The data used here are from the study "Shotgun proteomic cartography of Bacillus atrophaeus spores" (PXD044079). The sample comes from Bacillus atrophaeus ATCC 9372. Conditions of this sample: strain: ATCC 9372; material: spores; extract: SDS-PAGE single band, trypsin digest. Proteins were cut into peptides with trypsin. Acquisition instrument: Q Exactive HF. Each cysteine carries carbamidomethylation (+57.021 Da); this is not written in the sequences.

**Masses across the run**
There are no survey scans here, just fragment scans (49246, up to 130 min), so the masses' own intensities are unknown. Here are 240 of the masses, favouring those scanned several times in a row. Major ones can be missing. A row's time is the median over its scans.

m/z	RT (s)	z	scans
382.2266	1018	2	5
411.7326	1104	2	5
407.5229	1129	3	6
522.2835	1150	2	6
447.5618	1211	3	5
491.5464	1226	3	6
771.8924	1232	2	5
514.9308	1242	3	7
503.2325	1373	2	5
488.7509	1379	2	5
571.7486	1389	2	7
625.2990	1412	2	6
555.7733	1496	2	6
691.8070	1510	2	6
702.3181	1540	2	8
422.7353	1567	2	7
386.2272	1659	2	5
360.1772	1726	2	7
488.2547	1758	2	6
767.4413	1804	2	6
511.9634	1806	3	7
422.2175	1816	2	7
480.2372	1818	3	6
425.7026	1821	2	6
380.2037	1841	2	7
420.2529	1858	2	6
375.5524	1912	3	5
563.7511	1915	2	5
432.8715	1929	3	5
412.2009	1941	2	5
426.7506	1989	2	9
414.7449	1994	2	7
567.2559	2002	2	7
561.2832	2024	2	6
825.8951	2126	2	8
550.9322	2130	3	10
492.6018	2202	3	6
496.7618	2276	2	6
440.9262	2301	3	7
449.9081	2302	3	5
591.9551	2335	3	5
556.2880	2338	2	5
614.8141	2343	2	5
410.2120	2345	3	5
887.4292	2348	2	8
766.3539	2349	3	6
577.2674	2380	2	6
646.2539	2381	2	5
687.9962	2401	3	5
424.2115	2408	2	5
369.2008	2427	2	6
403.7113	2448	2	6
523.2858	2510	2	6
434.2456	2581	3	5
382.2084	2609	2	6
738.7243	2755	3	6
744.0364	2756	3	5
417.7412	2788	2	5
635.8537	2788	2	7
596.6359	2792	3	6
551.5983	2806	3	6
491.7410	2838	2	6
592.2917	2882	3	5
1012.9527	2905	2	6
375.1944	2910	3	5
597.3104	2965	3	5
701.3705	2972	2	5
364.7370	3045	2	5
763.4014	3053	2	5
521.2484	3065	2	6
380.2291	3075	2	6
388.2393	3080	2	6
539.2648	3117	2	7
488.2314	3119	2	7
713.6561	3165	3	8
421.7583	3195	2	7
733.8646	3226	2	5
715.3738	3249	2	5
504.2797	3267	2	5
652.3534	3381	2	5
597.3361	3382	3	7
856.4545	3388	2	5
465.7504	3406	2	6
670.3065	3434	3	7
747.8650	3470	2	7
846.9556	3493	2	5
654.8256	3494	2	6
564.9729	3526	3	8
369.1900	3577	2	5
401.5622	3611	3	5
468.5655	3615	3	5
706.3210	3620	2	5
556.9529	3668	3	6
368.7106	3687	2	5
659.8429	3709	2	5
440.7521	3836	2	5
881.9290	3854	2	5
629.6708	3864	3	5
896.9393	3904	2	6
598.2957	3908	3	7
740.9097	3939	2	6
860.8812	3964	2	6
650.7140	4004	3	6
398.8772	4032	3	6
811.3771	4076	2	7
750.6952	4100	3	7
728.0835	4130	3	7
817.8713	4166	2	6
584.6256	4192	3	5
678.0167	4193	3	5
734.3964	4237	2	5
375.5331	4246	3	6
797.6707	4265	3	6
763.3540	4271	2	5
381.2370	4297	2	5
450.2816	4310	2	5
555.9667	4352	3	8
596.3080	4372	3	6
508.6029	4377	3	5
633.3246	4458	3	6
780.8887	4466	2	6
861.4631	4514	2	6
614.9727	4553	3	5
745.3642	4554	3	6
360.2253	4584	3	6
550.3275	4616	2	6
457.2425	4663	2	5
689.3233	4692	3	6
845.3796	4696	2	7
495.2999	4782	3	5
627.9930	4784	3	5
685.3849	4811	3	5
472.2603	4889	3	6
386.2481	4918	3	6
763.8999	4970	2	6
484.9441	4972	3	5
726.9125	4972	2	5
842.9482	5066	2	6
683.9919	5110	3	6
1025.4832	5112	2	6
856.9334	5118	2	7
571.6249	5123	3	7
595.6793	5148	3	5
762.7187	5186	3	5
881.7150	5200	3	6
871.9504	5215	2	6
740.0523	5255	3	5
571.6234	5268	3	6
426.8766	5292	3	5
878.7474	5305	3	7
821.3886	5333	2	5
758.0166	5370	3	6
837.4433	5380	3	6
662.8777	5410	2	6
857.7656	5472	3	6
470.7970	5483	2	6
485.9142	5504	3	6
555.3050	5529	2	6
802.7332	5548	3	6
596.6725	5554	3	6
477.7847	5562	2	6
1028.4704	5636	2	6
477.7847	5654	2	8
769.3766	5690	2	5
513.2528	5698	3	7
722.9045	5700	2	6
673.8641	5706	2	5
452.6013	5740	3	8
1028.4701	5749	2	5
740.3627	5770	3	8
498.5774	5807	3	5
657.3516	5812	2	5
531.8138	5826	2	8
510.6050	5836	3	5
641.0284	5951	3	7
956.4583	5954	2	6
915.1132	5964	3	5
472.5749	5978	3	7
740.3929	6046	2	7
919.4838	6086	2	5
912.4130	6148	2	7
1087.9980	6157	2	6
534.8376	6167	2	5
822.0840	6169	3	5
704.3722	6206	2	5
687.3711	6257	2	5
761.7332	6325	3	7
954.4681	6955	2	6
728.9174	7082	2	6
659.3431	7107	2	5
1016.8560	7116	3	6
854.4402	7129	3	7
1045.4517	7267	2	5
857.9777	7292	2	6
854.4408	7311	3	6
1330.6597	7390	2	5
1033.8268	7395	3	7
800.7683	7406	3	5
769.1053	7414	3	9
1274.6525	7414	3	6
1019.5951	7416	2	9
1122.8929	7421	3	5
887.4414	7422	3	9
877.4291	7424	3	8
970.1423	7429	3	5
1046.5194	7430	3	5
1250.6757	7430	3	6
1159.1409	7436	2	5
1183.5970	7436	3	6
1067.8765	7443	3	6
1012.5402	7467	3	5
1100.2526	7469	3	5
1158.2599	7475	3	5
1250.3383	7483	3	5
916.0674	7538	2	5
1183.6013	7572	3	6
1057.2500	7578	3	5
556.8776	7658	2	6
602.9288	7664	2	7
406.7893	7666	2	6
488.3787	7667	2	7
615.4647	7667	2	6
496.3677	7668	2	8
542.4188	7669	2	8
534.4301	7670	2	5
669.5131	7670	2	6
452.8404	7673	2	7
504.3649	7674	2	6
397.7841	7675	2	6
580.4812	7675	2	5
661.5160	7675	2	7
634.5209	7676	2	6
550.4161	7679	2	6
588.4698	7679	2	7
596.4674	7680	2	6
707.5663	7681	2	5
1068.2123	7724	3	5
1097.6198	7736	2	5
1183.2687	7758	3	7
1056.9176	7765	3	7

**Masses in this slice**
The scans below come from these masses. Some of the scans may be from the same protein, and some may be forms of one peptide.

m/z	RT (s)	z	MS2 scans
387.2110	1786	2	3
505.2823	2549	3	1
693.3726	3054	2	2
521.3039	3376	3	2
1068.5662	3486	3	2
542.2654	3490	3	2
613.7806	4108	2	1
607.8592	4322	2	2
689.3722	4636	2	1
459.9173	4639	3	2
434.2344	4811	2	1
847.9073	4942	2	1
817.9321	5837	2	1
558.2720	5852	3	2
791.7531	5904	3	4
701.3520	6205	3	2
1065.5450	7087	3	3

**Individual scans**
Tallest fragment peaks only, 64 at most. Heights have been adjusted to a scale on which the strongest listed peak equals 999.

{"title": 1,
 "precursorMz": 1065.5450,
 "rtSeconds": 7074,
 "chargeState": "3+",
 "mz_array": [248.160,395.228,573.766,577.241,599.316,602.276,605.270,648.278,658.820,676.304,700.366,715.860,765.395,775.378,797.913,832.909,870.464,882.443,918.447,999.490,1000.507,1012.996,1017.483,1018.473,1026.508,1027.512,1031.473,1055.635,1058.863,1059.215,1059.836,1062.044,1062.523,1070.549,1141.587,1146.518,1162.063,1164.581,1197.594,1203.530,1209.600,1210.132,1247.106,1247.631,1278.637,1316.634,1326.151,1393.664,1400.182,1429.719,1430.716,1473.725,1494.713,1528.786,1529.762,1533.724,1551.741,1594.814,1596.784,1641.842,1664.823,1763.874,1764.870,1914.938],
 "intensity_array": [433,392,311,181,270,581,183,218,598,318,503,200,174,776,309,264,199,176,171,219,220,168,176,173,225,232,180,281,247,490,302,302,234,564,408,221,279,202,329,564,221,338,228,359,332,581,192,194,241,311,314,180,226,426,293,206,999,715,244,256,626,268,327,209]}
Peak identities:
- 248.160: y2
- 395.228: y3
- 599.316: y5
- 700.366: y6
- 832.909: y16²⁺
- 870.464: y8
- 882.443: y17²⁺
- 999.490: y9
- 1027.512: b20²⁺
- 1070.549: y10
- 1141.587: y11
- 1209.600: y24²⁺
- 1278.637: y12
- 1393.664: y13
- 1494.713: y14
- 1533.724: y15-H2O
- 1551.741: y15
- 1664.823: y16
- 1763.874: y17
- 1764.870: y17 iso1
Best match: MIAQYAVGGQEGLLVLGTDHAAEAVTGFFTK (prob. 90%)
From: NH(3)-dependent NAD(+) synthetase (nadE, A0ABN3ZMI8)

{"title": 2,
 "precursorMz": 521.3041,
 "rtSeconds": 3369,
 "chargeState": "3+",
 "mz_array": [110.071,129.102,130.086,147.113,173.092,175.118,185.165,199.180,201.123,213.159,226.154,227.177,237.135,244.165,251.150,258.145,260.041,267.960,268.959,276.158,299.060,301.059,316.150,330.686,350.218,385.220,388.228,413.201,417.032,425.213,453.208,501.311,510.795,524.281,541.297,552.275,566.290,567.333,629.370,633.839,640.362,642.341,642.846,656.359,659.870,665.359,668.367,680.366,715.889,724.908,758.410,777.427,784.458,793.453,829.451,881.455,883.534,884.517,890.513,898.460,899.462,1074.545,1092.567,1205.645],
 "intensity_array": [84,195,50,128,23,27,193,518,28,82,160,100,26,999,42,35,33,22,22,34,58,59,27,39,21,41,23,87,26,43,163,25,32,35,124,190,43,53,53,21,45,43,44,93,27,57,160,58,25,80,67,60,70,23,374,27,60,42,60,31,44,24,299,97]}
Peak identities:
- 110.071: H immonium
- 129.102: y1-H2O
- 130.086: y1-NH3
- 147.113: y1
- 199.180: a2
- 201.123: internal IS
- 226.154: y2-H2O
- 227.177: b2
- 237.135: internal HV
- 244.165: y2
- 251.150: internal LH
- 316.150: internal ISD
- 350.218: internal LHV
- 413.201: internal PSID
- 453.208: internal SDLH
- 510.795: y9²⁺
- 541.297: y5-H2O
- 567.333: y10²⁺
- 656.359: y6
- 659.870: b12²⁺
- 668.367: y12²⁺
- 724.908: y13²⁺
- 784.458: y7
Best match: IISDLHVKPSIDPK (prob. 99%)
From: NH(3)-dependent NAD(+) synthetase (nadE, A0ABN3ZMI8)

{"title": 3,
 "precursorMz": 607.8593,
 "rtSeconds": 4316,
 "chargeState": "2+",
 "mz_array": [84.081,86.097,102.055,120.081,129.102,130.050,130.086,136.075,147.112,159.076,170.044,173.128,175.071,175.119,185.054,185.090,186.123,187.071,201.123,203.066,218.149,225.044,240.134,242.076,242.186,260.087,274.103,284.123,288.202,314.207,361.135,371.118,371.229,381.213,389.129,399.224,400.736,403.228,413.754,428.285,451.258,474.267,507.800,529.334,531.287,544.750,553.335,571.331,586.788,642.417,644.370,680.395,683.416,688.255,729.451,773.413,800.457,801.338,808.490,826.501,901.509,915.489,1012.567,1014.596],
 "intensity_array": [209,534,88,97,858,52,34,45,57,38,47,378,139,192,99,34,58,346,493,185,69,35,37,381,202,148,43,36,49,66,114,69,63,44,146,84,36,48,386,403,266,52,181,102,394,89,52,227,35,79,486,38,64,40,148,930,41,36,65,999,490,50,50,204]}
Peak identities:
- 84.081: K-NH3 immonium
- 86.097: L/I immonium
- 102.055: E immonium
- 173.128: a2
- 175.119: y1
- 201.123: b2
- 242.186: internal LK
- 314.207: b3
- 371.229: b7²⁺
- 403.228: y3
- 451.258: y8²⁺
- 474.267: y4
- 507.800: y9²⁺
- 531.287: y5
- 553.335: b5-H2O
- 644.370: y6
- 773.413: y7
- 901.509: y8
- 1014.596: y9
Best match: SLLKELGAVER (prob. 99%)
From: NH(3)-dependent NAD(+) synthetase (nadE, A0ABN3ZMI8)
Probable second peptide in the scan: DSGEPSLTPLAK/2 at m/z 607.82, with y1 147.112, b2 203.066, y2 218.149, b3 260.087, b4 389.129, y4 428.285, y5 529.334, y6 642.417, y7 729.451, y8 826.501, y10 1012.567

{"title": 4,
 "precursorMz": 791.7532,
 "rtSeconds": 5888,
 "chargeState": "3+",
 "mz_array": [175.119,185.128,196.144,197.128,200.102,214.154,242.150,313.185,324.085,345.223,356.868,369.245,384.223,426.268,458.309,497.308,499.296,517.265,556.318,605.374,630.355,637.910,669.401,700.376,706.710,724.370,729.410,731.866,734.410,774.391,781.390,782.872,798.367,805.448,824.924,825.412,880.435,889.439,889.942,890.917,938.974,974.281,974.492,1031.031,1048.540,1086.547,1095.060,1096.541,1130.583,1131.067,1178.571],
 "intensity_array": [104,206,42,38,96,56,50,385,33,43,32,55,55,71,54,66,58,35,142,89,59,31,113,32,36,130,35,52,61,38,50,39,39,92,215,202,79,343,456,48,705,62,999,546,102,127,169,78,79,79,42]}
Peak identities:
- 175.119: y1
- 185.128: b2
- 200.102: internal AQ
- 214.154: internal QL-CO
- 242.150: internal QL
- 313.185: b3
- 345.223: y3
- 384.223: internal AQLA
- 426.268: b4
- 458.309: y4
- 497.308: b5
- 605.374: y5
- 731.866: y13²⁺
- 734.410: y6
- 781.390: y14²⁺
- 805.448: y7
- 824.924: y15²⁺
- 880.435: y16-H2O²⁺
- 889.439: y16²⁺
- 889.942: y16²⁺ iso1
- 938.974: y17²⁺
- 974.492: y18²⁺
- 1031.031: y19²⁺
- 1048.540: y10
- 1086.547: y20-NH3²⁺
- 1095.060: y20²⁺
- 1130.583: y21²⁺
Best match: LAQLAVESVREEGGEAEFIAVR (prob. 99%)
From: NH(3)-dependent NAD(+) synthetase (nadE, A0ABN3ZMI8)

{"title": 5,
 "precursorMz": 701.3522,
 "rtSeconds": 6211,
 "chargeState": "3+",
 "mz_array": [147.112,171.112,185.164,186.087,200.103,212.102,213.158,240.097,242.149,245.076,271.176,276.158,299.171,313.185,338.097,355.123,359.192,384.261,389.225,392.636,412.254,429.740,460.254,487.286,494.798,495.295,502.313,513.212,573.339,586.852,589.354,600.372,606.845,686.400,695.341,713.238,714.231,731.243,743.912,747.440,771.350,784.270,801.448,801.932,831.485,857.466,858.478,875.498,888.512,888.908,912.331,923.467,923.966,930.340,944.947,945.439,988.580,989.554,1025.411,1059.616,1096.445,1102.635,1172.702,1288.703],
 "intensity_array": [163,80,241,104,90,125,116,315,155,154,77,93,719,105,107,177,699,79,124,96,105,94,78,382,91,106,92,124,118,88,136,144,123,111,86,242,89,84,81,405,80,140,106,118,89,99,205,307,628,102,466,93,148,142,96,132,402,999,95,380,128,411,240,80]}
Peak identities:
- 147.112: y1
- 200.103: internal AQ
- 240.097: b2-NH3
- 242.149: internal QL
- 245.076: internal DE
- 313.185: internal AQL
- 355.123: b3-NH3
- 359.192: y3
- 429.740: y7-NH3²⁺
- 460.254: internal ALQF
- 487.286: y4
- 494.798: y8²⁺
- 495.295: y8²⁺ iso1
- 586.852: y10²⁺
- 600.372: y5
- 686.400: y12²⁺
- 695.341: p-H2O³⁺
- 713.238: b6-H2O
- 731.243: b6
- 743.912: y13²⁺
- 747.440: y6
- 784.270: b7-H2O
- 858.478: y7-NH3
- 875.498: y7
- 912.331: b8-H2O
- 923.467: y16²⁺
- 923.966: y16²⁺ iso1
- 930.340: b8
- 988.580: y8
- 1025.411: b9-H2O
- 1059.616: y9
- 1096.445: b10-H2O
- 1172.702: y10
Best match: QQDEDDAQLALQFIKPDK (prob. 99%)
From: NH(3)-dependent NAD(+) synthetase (nadE, A0ABN3ZMI8)
Probable second peptide in the scan: LGQLTGELSLIEK/2 at m/z 700.90, with b2 171.112, b3 299.171, b4 412.254, y5 589.354, y7 831.485, y9 989.554, y10 1102.635

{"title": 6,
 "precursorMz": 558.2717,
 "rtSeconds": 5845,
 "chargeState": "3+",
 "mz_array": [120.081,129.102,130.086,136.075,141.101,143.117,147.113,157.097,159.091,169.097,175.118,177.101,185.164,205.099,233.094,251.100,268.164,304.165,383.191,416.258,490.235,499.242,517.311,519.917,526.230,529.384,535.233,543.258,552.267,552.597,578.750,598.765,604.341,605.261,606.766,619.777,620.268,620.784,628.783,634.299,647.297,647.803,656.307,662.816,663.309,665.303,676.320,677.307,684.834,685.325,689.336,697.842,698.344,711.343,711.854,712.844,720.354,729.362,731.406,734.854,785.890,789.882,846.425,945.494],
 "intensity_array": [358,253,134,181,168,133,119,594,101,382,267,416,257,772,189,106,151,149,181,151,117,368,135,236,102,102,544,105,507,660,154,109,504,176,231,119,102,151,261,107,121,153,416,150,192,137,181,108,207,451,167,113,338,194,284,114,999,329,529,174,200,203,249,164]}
Peak identities:
- 120.081: F immonium
- 175.118: y1
- 177.101: a2
- 205.099: b2
- 304.165: b3
- 416.258: y4
- 517.311: y5
- 552.267: p-H2O³⁺
- 552.597: p-NH3³⁺
- 604.341: y6
- 619.777: y13-H2O²⁺
- 620.268: y13-NH3²⁺
- 628.783: y13²⁺
- 676.320: y14-H2O²⁺
- 685.325: y14²⁺
- 731.406: b8
- 734.854: y15²⁺
Best match: GFVLGISGGQDSTLAGR, carrying a calcium ion in place of two protons (+37.947 Da) at an undetermined site (prob. 90%)
From: NH(3)-dependent NAD(+) synthetase (nadE, A0ABN3ZMI8)

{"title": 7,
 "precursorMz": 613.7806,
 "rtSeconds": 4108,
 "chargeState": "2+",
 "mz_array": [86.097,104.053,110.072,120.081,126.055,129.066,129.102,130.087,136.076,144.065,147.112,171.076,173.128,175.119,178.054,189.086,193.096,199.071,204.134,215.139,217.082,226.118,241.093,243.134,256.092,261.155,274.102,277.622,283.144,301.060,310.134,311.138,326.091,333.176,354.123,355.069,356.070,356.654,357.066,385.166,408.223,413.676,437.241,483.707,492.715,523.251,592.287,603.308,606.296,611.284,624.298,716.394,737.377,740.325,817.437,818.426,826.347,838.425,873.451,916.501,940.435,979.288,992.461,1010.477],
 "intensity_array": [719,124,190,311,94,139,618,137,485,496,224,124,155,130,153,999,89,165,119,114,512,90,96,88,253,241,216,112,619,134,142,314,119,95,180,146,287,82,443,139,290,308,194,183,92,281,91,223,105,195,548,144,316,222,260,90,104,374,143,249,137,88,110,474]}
Peak identities:
- 86.097: L/I immonium
- 120.081: F immonium
- 129.102: y1-H2O
- 130.087: y1-NH3
- 147.112: y1
- 189.086: a2
- 199.071: b2-H2O
- 215.139: internal TL
- 217.082: b2
- 256.092: b3-H2O
- 261.155: y2
- 274.102: b3
- 408.223: y3
- 523.251: y4
- 624.298: y5
- 737.377: y6
- 838.425: y7
- 992.461: y9-H2O
- 1010.477: y9
Best match: DTGDTLTDFNK (prob. 99%)
From: NH(3)-dependent NAD(+) synthetase (nadE, A0ABN3ZMI8)

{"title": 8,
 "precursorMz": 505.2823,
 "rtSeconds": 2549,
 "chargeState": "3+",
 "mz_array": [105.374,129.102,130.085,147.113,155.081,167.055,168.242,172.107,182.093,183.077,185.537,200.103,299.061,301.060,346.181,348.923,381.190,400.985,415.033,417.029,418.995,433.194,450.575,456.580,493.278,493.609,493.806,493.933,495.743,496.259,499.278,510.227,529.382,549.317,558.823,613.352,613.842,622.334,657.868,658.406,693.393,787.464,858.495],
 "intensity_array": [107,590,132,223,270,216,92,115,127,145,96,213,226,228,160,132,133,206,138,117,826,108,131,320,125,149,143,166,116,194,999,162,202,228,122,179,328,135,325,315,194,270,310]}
Peak identities:
- 129.102: y1-H2O
- 130.085: y1-NH3
- 147.113: y1
- 172.107: a2
- 182.093: b2-H2O
- 183.077: b2-NH3
- 200.103: b2
- 381.190: b4-H2O
- 493.806: y8²⁺
- 499.278: p-H2O³⁺
- 510.227: b5-H2O
- 529.382: y4
- 549.317: y9-H2O²⁺
- 613.352: y10-H2O²⁺
- 613.842: y10-NH3²⁺
- 657.868: y11²⁺
- 693.393: y12²⁺
- 787.464: y6
- 858.495: y7
Best match: QAAQEKAEELLRK (prob. 99%)
From: High affinity arginine ABC transporter (ATP-binding protein) (BATR1942_10290, A0ABM5LYL3)

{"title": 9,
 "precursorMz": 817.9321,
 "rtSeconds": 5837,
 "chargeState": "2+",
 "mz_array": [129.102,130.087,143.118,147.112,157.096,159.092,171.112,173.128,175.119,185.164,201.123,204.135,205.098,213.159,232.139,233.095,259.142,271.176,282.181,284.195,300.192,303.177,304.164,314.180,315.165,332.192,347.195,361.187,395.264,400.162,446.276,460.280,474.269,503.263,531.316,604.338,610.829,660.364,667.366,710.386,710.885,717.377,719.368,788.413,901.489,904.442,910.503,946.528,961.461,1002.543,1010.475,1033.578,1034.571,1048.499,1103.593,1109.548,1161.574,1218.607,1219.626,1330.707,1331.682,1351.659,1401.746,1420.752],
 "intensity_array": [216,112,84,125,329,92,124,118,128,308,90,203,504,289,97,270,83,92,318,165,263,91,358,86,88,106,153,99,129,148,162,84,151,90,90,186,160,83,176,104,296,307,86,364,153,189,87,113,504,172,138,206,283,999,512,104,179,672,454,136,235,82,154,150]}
Compared with scan 6, the neutral mass is about 37.94 Da lighter. Shared peaks include that scan's b2, b3, y1 and y6.
Peak identities:
- 175.119: y1
- 205.098: b2
- 232.139: y2
- 284.195: internal LGI
- 303.177: y3
- 304.164: b3
- 315.165: internal GISG
- 446.276: a5
- 474.269: b5
- 604.338: y6
- 719.368: y7
- 904.442: y9
- 961.461: y10
- 1048.499: y11
- 1161.574: y12
- 1218.607: y13
- 1331.682: y14
Best match: GFVLGISGGQDSTLAGR (prob. 99%)
From: NH(3)-dependent NAD(+) synthetase (nadE, A0ABN3ZMI8)

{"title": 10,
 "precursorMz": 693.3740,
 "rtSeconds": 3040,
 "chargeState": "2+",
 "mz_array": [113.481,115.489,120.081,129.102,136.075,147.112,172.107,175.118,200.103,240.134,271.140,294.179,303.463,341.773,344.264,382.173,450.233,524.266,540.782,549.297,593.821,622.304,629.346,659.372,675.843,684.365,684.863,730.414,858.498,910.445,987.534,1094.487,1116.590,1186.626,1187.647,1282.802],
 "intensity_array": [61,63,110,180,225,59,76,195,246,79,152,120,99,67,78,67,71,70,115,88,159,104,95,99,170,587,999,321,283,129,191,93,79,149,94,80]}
Compared with scan 8, this peptide measures about 128.09 Da lighter. Recurring here: that scan's b2. Shifted by that mass, divided by the ion's charge: that scan's y6 to 659.372 (y5 here), y7 to 730.414 (y6 here), y11²⁺ to 593.821 (y10²⁺ here), y12²⁺ to 629.346 (y11²⁺ here).
Peak identities:
- 172.107: a2
- 175.118: y1
- 200.103: b2
- 271.140: b3
- 382.173: b4-NH3
- 549.297: y9-H2O²⁺
- 593.821: y10²⁺
- 629.346: y11²⁺
- 659.372: y5
- 684.365: p-H2O²⁺
- 684.863: p-NH3²⁺
- 730.414: y6
- 858.498: y7
- 987.534: y8
- 1186.626: y10
Best match: QAAQEKAEELLR (prob. 99%)
From: High affinity arginine ABC transporter (ATP-binding protein) (BATR1942_10290, A0ABM5LYL3)

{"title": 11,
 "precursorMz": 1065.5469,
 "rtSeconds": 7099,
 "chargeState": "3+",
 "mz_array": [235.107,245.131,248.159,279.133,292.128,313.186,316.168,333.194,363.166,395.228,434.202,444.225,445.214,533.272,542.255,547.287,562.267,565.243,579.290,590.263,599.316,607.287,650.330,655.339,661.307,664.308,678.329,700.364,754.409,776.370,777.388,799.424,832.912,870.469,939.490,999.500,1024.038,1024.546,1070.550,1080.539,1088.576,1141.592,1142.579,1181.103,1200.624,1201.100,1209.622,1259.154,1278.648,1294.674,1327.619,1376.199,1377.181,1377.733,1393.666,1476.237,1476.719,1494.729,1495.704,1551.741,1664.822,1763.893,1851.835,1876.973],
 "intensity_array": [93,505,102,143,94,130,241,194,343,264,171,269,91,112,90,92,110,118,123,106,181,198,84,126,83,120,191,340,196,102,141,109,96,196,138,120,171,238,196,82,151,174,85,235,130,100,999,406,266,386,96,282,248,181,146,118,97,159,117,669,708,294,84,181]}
Same precursor as scan 1 and at about the same time. Shared peaks include scan 1's y12, y13, y14, y15, y16, y16²⁺, y17 and y24²⁺.
Peak identities:
- 235.107: internal YA
- 245.131: b2
- 248.159: y2
- 292.128: internal QY
- 313.186: internal IAQ
- 316.168: b3
- 363.166: internal AQY
- 395.228: y3
- 434.202: internal AQYA
- 444.225: b4
- 579.290: a5
- 590.263: b5-NH3
- 599.316: y5
- 607.287: b5
- 650.330: a6
- 661.307: b6-NH3
- 678.329: b6
- 700.364: y6
- 776.370: y15²⁺
- 777.388: b7
- 799.424: y7
- 832.912: y16²⁺
- 870.469: y8
- 999.500: y9
- 1024.038: y20²⁺
- 1024.546: y20²⁺ iso1
- 1070.550: y10
- 1088.576: y21²⁺
- 1141.592: y11
- 1181.103: y23²⁺
- 1200.624: y24-H2O²⁺
- 1201.100: y24-NH3²⁺
- 1209.622: y24²⁺
- 1259.154: y25²⁺
- 1278.648: y12
- 1294.674: y26²⁺
- 1376.199: y27²⁺
- 1393.666: y13
- 1476.719: y14-H2O
- 1494.729: y14
- 1551.741: y15
- 1664.822: y16
- 1763.893: y17
- 1876.973: y18
Best match: MIAQYAVGGQEGLLVLGTDHAAEAVTGFFTK (prob. 99%)
From: NH(3)-dependent NAD(+) synthetase (nadE, A0ABN3ZMI8)

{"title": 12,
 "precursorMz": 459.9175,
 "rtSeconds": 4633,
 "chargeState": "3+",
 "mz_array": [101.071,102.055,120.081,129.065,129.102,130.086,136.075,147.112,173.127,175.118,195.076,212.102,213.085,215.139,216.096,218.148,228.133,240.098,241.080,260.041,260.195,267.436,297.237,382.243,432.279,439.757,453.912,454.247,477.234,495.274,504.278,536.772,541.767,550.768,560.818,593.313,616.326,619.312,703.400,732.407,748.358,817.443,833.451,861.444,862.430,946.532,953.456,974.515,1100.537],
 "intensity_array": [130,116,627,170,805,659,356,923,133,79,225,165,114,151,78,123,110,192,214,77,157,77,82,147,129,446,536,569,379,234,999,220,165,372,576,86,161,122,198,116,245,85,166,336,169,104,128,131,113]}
Peak identities:
- 101.071: a1
- 102.055: E immonium
- 120.081: F immonium
- 129.102: y1-H2O
- 130.086: y1-NH3
- 147.112: y1
- 240.098: b2-H2O
- 241.080: b2-NH3
- 260.195: y2
- 382.243: y6²⁺
- 439.757: y7²⁺
- 453.912: p-H2O³⁺
- 454.247: p-H2O³⁺ iso1
- 477.234: b8-H2O²⁺
- 495.274: y8-H2O²⁺
- 504.278: y8²⁺
- 550.768: b9-H2O²⁺
- 560.818: y9²⁺
- 953.456: b8-H2O
- 1100.537: b9-H2O
Best match: QEIEDRISFLK (prob. 99%)
From: NH(3)-dependent NAD(+) synthetase (nadE, A0ABN3ZMI8)

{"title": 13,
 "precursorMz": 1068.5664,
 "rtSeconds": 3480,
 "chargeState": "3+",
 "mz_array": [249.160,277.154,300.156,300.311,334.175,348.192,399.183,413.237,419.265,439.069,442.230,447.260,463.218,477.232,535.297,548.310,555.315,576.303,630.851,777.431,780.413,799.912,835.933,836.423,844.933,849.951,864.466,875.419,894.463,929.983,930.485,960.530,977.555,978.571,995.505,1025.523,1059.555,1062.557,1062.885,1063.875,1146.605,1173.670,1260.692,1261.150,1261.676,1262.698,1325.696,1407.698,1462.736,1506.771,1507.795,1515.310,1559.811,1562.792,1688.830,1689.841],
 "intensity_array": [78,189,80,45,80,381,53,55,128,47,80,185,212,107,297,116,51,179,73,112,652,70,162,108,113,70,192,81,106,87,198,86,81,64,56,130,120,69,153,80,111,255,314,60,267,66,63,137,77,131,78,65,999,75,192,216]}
Peak identities: none made
Best match: no reliable match
Part of the spectrum fits: IYAVEPSDSPVLSGGKPGPHK/2 at m/z 1068.06, with b2 277.154, b3 348.192, b4 447.260, y5 535.297, b5 576.303, y9 864.466, b8 875.419, y10 977.555, y12 1173.670, y16 1559.811

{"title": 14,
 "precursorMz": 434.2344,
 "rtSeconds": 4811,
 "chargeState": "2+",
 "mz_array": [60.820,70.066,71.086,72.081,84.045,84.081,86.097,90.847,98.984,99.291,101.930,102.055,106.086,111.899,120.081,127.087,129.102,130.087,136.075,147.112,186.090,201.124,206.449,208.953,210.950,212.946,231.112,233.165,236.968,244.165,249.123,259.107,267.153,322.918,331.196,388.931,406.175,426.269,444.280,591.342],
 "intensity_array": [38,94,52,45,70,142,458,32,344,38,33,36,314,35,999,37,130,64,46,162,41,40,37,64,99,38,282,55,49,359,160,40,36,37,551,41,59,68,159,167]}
Peak identities:
- 70.066: P immonium
- 84.045: E-H2O immonium
- 84.081: K-NH3 immonium
- 86.097: L/I immonium
- 102.055: a1
- 120.081: F immonium
- 129.102: y1-H2O
- 130.087: y1-NH3
- 147.112: y1
- 201.124: internal LS
- 244.165: y2
- 249.123: a2
- 259.107: b2-H2O
- 331.196: y3
- 406.175: b3-H2O
- 426.269: y4-H2O
- 444.280: y4
- 591.342: y5
Best match: EFFLSPK (prob. 99%)
From: High affinity arginine ABC transporter (ATP-binding protein) (BATR1942_10290, A0ABM5LYL3)

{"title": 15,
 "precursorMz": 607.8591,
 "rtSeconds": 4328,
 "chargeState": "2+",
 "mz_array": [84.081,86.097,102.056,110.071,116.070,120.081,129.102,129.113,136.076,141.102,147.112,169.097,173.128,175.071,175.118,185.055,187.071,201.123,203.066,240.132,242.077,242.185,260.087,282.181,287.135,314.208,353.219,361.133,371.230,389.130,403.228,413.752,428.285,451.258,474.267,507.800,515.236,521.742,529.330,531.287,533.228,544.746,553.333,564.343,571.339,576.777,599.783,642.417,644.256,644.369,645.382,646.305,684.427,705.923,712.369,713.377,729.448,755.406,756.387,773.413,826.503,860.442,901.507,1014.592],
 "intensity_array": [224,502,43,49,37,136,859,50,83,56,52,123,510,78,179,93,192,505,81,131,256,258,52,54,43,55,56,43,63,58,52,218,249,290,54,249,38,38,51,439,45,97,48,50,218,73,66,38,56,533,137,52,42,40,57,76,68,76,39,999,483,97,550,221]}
Same precursor as scan 3 and at about the same time. The peaks in common include that scan's y4, y5, y6, y7, y8, y8²⁺, y9 and y9²⁺.
Peak identities:
- 84.081: K-NH3 immonium
- 86.097: L/I immonium
- 102.056: E immonium
- 129.113: R immonium
- 173.128: a2
- 175.118: y1
- 201.123: b2
- 242.185: internal LK
- 287.135: y2-NH3
- 314.208: b3
- 371.230: b7²⁺
- 403.228: y3
- 451.258: y8²⁺
- 474.267: y4
- 507.800: y9²⁺
- 531.287: y5
- 553.333: b5-H2O
- 564.343: y10²⁺
- 571.339: b5
- 644.369: y6
- 684.427: b6
- 755.406: y7-H2O
- 756.387: y7-NH3
- 773.413: y7
- 901.507: y8
- 1014.592: y9
Best match: SLLKELGAVER (prob. 99%)
From: NH(3)-dependent NAD(+) synthetase (nadE, A0ABN3ZMI8)
Probable second peptide in the scan: DSGEPSLTPLAK/2 at m/z 607.82, with y1 147.112, b2 203.066, b3 260.087, b4 389.130, y4 428.285, y5 529.330, y6 642.417, y7 729.448, y8 826.503

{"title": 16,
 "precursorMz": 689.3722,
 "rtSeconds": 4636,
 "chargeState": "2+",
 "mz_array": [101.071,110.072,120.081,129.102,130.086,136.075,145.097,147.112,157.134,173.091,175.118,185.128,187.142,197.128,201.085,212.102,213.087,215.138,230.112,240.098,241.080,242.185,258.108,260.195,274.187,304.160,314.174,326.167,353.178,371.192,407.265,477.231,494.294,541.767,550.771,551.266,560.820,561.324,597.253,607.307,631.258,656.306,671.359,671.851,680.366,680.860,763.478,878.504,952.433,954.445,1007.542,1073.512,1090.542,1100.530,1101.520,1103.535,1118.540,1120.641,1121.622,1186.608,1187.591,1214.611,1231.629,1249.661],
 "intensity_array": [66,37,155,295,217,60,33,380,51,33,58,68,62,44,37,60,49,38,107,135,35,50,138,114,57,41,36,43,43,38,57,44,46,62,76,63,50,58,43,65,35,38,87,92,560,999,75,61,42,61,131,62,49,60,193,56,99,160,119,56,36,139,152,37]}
The same neutral mass as scan 12, at another charge and at about the same time. The peaks in common include that scan's y1, y2 and y9²⁺.
Peak identities:
- 101.071: a1
- 120.081: F immonium
- 129.102: y1-H2O
- 130.086: y1-NH3
- 147.112: y1
- 230.112: a2
- 240.098: b2-H2O
- 241.080: b2-NH3
- 242.185: y2-H2O
- 258.108: b2
- 260.195: y2
- 353.178: b3-H2O
- 371.192: b3
- 407.265: y3
- 477.231: b8-H2O²⁺
- 494.294: y4
- 550.771: b9-H2O²⁺
- 551.266: b9-NH3²⁺
- 560.820: y9²⁺
- 561.324: y9²⁺ iso1
- 597.253: b5-H2O
- 607.307: b10-H2O²⁺
- 680.366: p-H2O²⁺
- 680.860: p-NH3²⁺
- 763.478: y6
- 878.504: y7
- 954.445: b8-NH3
- 1007.542: y8
- 1090.542: a9
- 1100.530: b9-H2O
- 1101.520: b9-NH3
- 1118.540: b9
- 1120.641: y9
- 1214.611: b10-NH3
- 1231.629: b10
- 1249.661: y10
Best match: QEIEDRISFLK (prob. 99%)
From: NH(3)-dependent NAD(+) synthetase (nadE, A0ABN3ZMI8)

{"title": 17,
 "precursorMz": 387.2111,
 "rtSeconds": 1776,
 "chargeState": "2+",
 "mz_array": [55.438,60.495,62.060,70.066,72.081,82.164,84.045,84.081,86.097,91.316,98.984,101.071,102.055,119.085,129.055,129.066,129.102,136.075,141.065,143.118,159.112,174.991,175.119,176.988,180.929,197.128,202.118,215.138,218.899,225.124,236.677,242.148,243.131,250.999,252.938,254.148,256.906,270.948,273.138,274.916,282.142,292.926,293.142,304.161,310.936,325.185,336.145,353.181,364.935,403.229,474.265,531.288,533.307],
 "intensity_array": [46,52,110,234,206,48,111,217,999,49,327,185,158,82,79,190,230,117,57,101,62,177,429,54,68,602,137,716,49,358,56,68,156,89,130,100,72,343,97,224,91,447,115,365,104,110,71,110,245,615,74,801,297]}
Against scan 15, the neutral mass is about 441.30 Da lighter. Shared peaks include that scan's y1, y3, y4 and y5. Shifted by that mass: that scan's b6 to 243.131 (b2 here).
Peak identities:
- 72.081: V immonium
- 84.045: E-H2O immonium
- 86.097: L/I immonium
- 101.071: internal GA-CO
- 102.055: a1
- 129.066: internal GA
- 175.119: y1
- 215.138: a2
- 225.124: b2-H2O
- 242.148: internal LGA
- 243.131: b2
- 282.142: b3-H2O
- 304.161: y2
- 353.181: b4-H2O
- 403.229: y3
- 474.265: y4
- 531.288: y5
Best match: ELGAVER (prob. 99%)
From: NH(3)-dependent NAD(+) synthetase (nadE, A0ABN3ZMI8)

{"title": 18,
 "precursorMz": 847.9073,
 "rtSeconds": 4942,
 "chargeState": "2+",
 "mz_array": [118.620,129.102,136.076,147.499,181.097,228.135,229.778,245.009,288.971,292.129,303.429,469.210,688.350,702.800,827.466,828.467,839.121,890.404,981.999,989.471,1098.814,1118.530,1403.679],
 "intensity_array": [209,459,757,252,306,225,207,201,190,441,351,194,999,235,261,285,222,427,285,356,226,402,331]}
Peak identities:
- 129.102: y1-H2O
- 136.076: Y immonium
- 292.129: b2
- 688.350: y6
- 890.404: y8
- 989.471: y9
- 1118.530: y10
- 1403.679: y13
Best match: YQTALEVSDPEDLSK (prob. 90%)
From: DNA replication and repair protein RecF (recF, A0ABM5M361)

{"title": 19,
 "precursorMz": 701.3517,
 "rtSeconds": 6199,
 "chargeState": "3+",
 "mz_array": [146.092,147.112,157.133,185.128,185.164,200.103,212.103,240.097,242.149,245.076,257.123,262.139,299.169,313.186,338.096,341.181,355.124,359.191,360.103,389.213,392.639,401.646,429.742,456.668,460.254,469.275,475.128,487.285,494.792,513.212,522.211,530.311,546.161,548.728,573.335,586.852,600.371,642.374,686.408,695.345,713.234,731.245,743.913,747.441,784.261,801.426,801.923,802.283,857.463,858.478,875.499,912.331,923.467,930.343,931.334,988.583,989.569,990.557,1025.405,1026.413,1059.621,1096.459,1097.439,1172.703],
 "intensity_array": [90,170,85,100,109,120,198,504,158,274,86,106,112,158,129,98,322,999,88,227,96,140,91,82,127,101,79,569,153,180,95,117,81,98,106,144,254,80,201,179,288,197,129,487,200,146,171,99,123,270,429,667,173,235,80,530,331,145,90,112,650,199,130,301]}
Same precursor as scan 5 and at about the same time. Shared peaks include that scan's y8, y8²⁺, y9, y10, y10²⁺, y12²⁺, y13²⁺ and y16²⁺.
Peak identities:
- 147.112: y1
- 157.133: internal LA-CO
- 185.128: internal LA
- 200.103: internal AQ
- 240.097: b2-NH3
- 242.149: internal QL
- 245.076: internal DE
- 257.123: b2
- 262.139: y2
- 313.186: internal AQL
- 341.181: y3-H2O
- 355.124: b3-NH3
- 359.191: y3
- 360.103: internal DED
- 429.742: y7-NH3²⁺
- 460.254: internal ALQF
- 469.275: y4-H2O
- 475.128: internal DEDD
- 487.285: y4
- 494.792: y8²⁺
- 530.311: y9²⁺
- 586.852: y10²⁺
- 600.371: y5
- 642.374: y11-NH3²⁺
- 686.408: y12²⁺
- 695.345: p-H2O³⁺
- 713.234: b6-H2O
- 731.245: b6
- 743.913: y13²⁺
- 747.441: y6
- 784.261: b7-H2O
- 801.426: y14²⁺
- 801.923: y14²⁺ iso1
- 802.283: b7
- 858.478: y7-NH3
- 875.499: y7
- 912.331: b8-H2O
- 923.467: y16²⁺
- 930.343: b8
- 988.583: y8
- 1025.405: b9-H2O
- 1026.413: b9-NH3
- 1059.621: y9
- 1096.459: b10-H2O
- 1097.439: b10-NH3
- 1172.703: y10
Best match: QQDEDDAQLALQFIKPDK (prob. 99%)
From: NH(3)-dependent NAD(+) synthetase (nadE, A0ABN3ZMI8)

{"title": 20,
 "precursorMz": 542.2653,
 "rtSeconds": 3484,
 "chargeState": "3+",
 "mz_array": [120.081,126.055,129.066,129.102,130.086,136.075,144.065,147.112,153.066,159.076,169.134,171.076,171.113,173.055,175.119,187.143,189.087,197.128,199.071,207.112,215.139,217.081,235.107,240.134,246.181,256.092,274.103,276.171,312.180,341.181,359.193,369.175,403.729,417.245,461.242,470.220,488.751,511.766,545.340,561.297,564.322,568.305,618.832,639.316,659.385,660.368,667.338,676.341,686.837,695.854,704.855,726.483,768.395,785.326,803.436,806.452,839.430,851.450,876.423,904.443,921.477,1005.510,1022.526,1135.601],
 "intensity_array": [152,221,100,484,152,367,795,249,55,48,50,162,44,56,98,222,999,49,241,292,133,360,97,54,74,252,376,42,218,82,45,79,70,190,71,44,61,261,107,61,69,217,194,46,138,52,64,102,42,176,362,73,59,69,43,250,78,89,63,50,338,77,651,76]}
Relative to scan 7, the neutral mass is about 398.23 Da heavier. Recurring here: scan 7's b2, b3 and y1. Moved by the same mass: that scan's y2 to 659.385 (y6 here), y3 to 806.452 (y7 here), y4 to 921.477 (y8 here), y5 to 1022.526 (y9 here), y6 to 1135.601 (y10 here).
Peak identities:
- 120.081: F immonium
- 129.102: y1-H2O
- 130.086: y1-NH3
- 147.112: y1
- 159.076: internal TG
- 173.055: internal GD
- 187.143: internal TL-CO
- 189.087: a2
- 197.128: internal TL-H2O
- 199.071: b2-H2O
- 215.139: internal TL
- 217.081: b2
- 246.181: y2
- 256.092: b3-H2O
- 274.103: b3
- 403.729: y7²⁺
- 417.245: y4
- 461.242: y8²⁺
- 511.766: y9²⁺
- 545.340: y5
- 568.305: y10²⁺
- 618.832: y11²⁺
- 659.385: y6
- 667.338: y12-H2O²⁺
- 676.341: y12²⁺
- 695.854: y13-H2O²⁺
- 704.855: y13²⁺
- 806.452: y7
- 904.443: y8-NH3
- 921.477: y8
- 1022.526: y9
- 1135.601: y10
Best match: DTGDTLTDFNKGNVK (prob. 99%)
From: NH(3)-dependent NAD(+) synthetase (nadE, A0ABN3ZMI8)

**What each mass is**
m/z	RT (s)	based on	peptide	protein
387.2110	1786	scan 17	ELGAVER	nadE
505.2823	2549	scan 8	QAAQEKAEELLRK	High affinity arginine ABC transporter (ATP-binding protein) (A0ABM5LYL3)
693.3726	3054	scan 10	QAAQEKAEELLR	High affinity arginine ABC transporter (ATP-binding protein) (A0ABM5LYL3)
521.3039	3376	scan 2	IISDLHVKPSIDPK	nadE
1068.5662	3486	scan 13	unassigned	-
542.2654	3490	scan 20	DTGDTLTDFNKGNVK	nadE
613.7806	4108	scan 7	DTGDTLTDFNK	nadE
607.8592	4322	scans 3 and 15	SLLKELGAVER	nadE
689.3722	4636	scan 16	QEIEDRISFLK	nadE
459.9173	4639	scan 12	QEIEDRISFLK	nadE
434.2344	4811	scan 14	EFFLSPK	High affinity arginine ABC transporter (ATP-binding protein) (A0ABM5LYL3)
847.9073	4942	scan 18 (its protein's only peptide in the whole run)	YQTALEVSDPEDLSK	recF (rests on one peptide)
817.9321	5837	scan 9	GFVLGISGGQDSTLAGR	nadE
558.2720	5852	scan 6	GFVLGISGGQDSTLAGR, carrying a calcium ion in place of two protons (+37.947 Da) at an undetermined site	nadE
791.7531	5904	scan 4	LAQLAVESVREEGGEAEFIAVR	nadE
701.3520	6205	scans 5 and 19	QQDEDDAQLALQFIKPDK	nadE
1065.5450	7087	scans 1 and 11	MIAQYAVGGQEGLLVLGTDHAAEAVTGFFTK	nadE

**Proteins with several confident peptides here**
- Scans 1, 2, 3, 4, 5, 6, 7, 9, 11, 12, 15, 16, 17, 19 and 20: 10 peptides of NH(3)-dependent NAD(+) synthetase (nadE, A0ABN3ZMI8). These scans cover residues 7-31, 41-79, 85-102, 122-136, 141-171 and 192-202 of its 272 residues.
- Scans 8, 10 and 14: 3 peptides of High affinity arginine ABC transporter (ATP-binding protein) (BATR1942_10290, A0ABM5LYL3). These scans cover residues 111-123 and 222-228 of its 240 residues.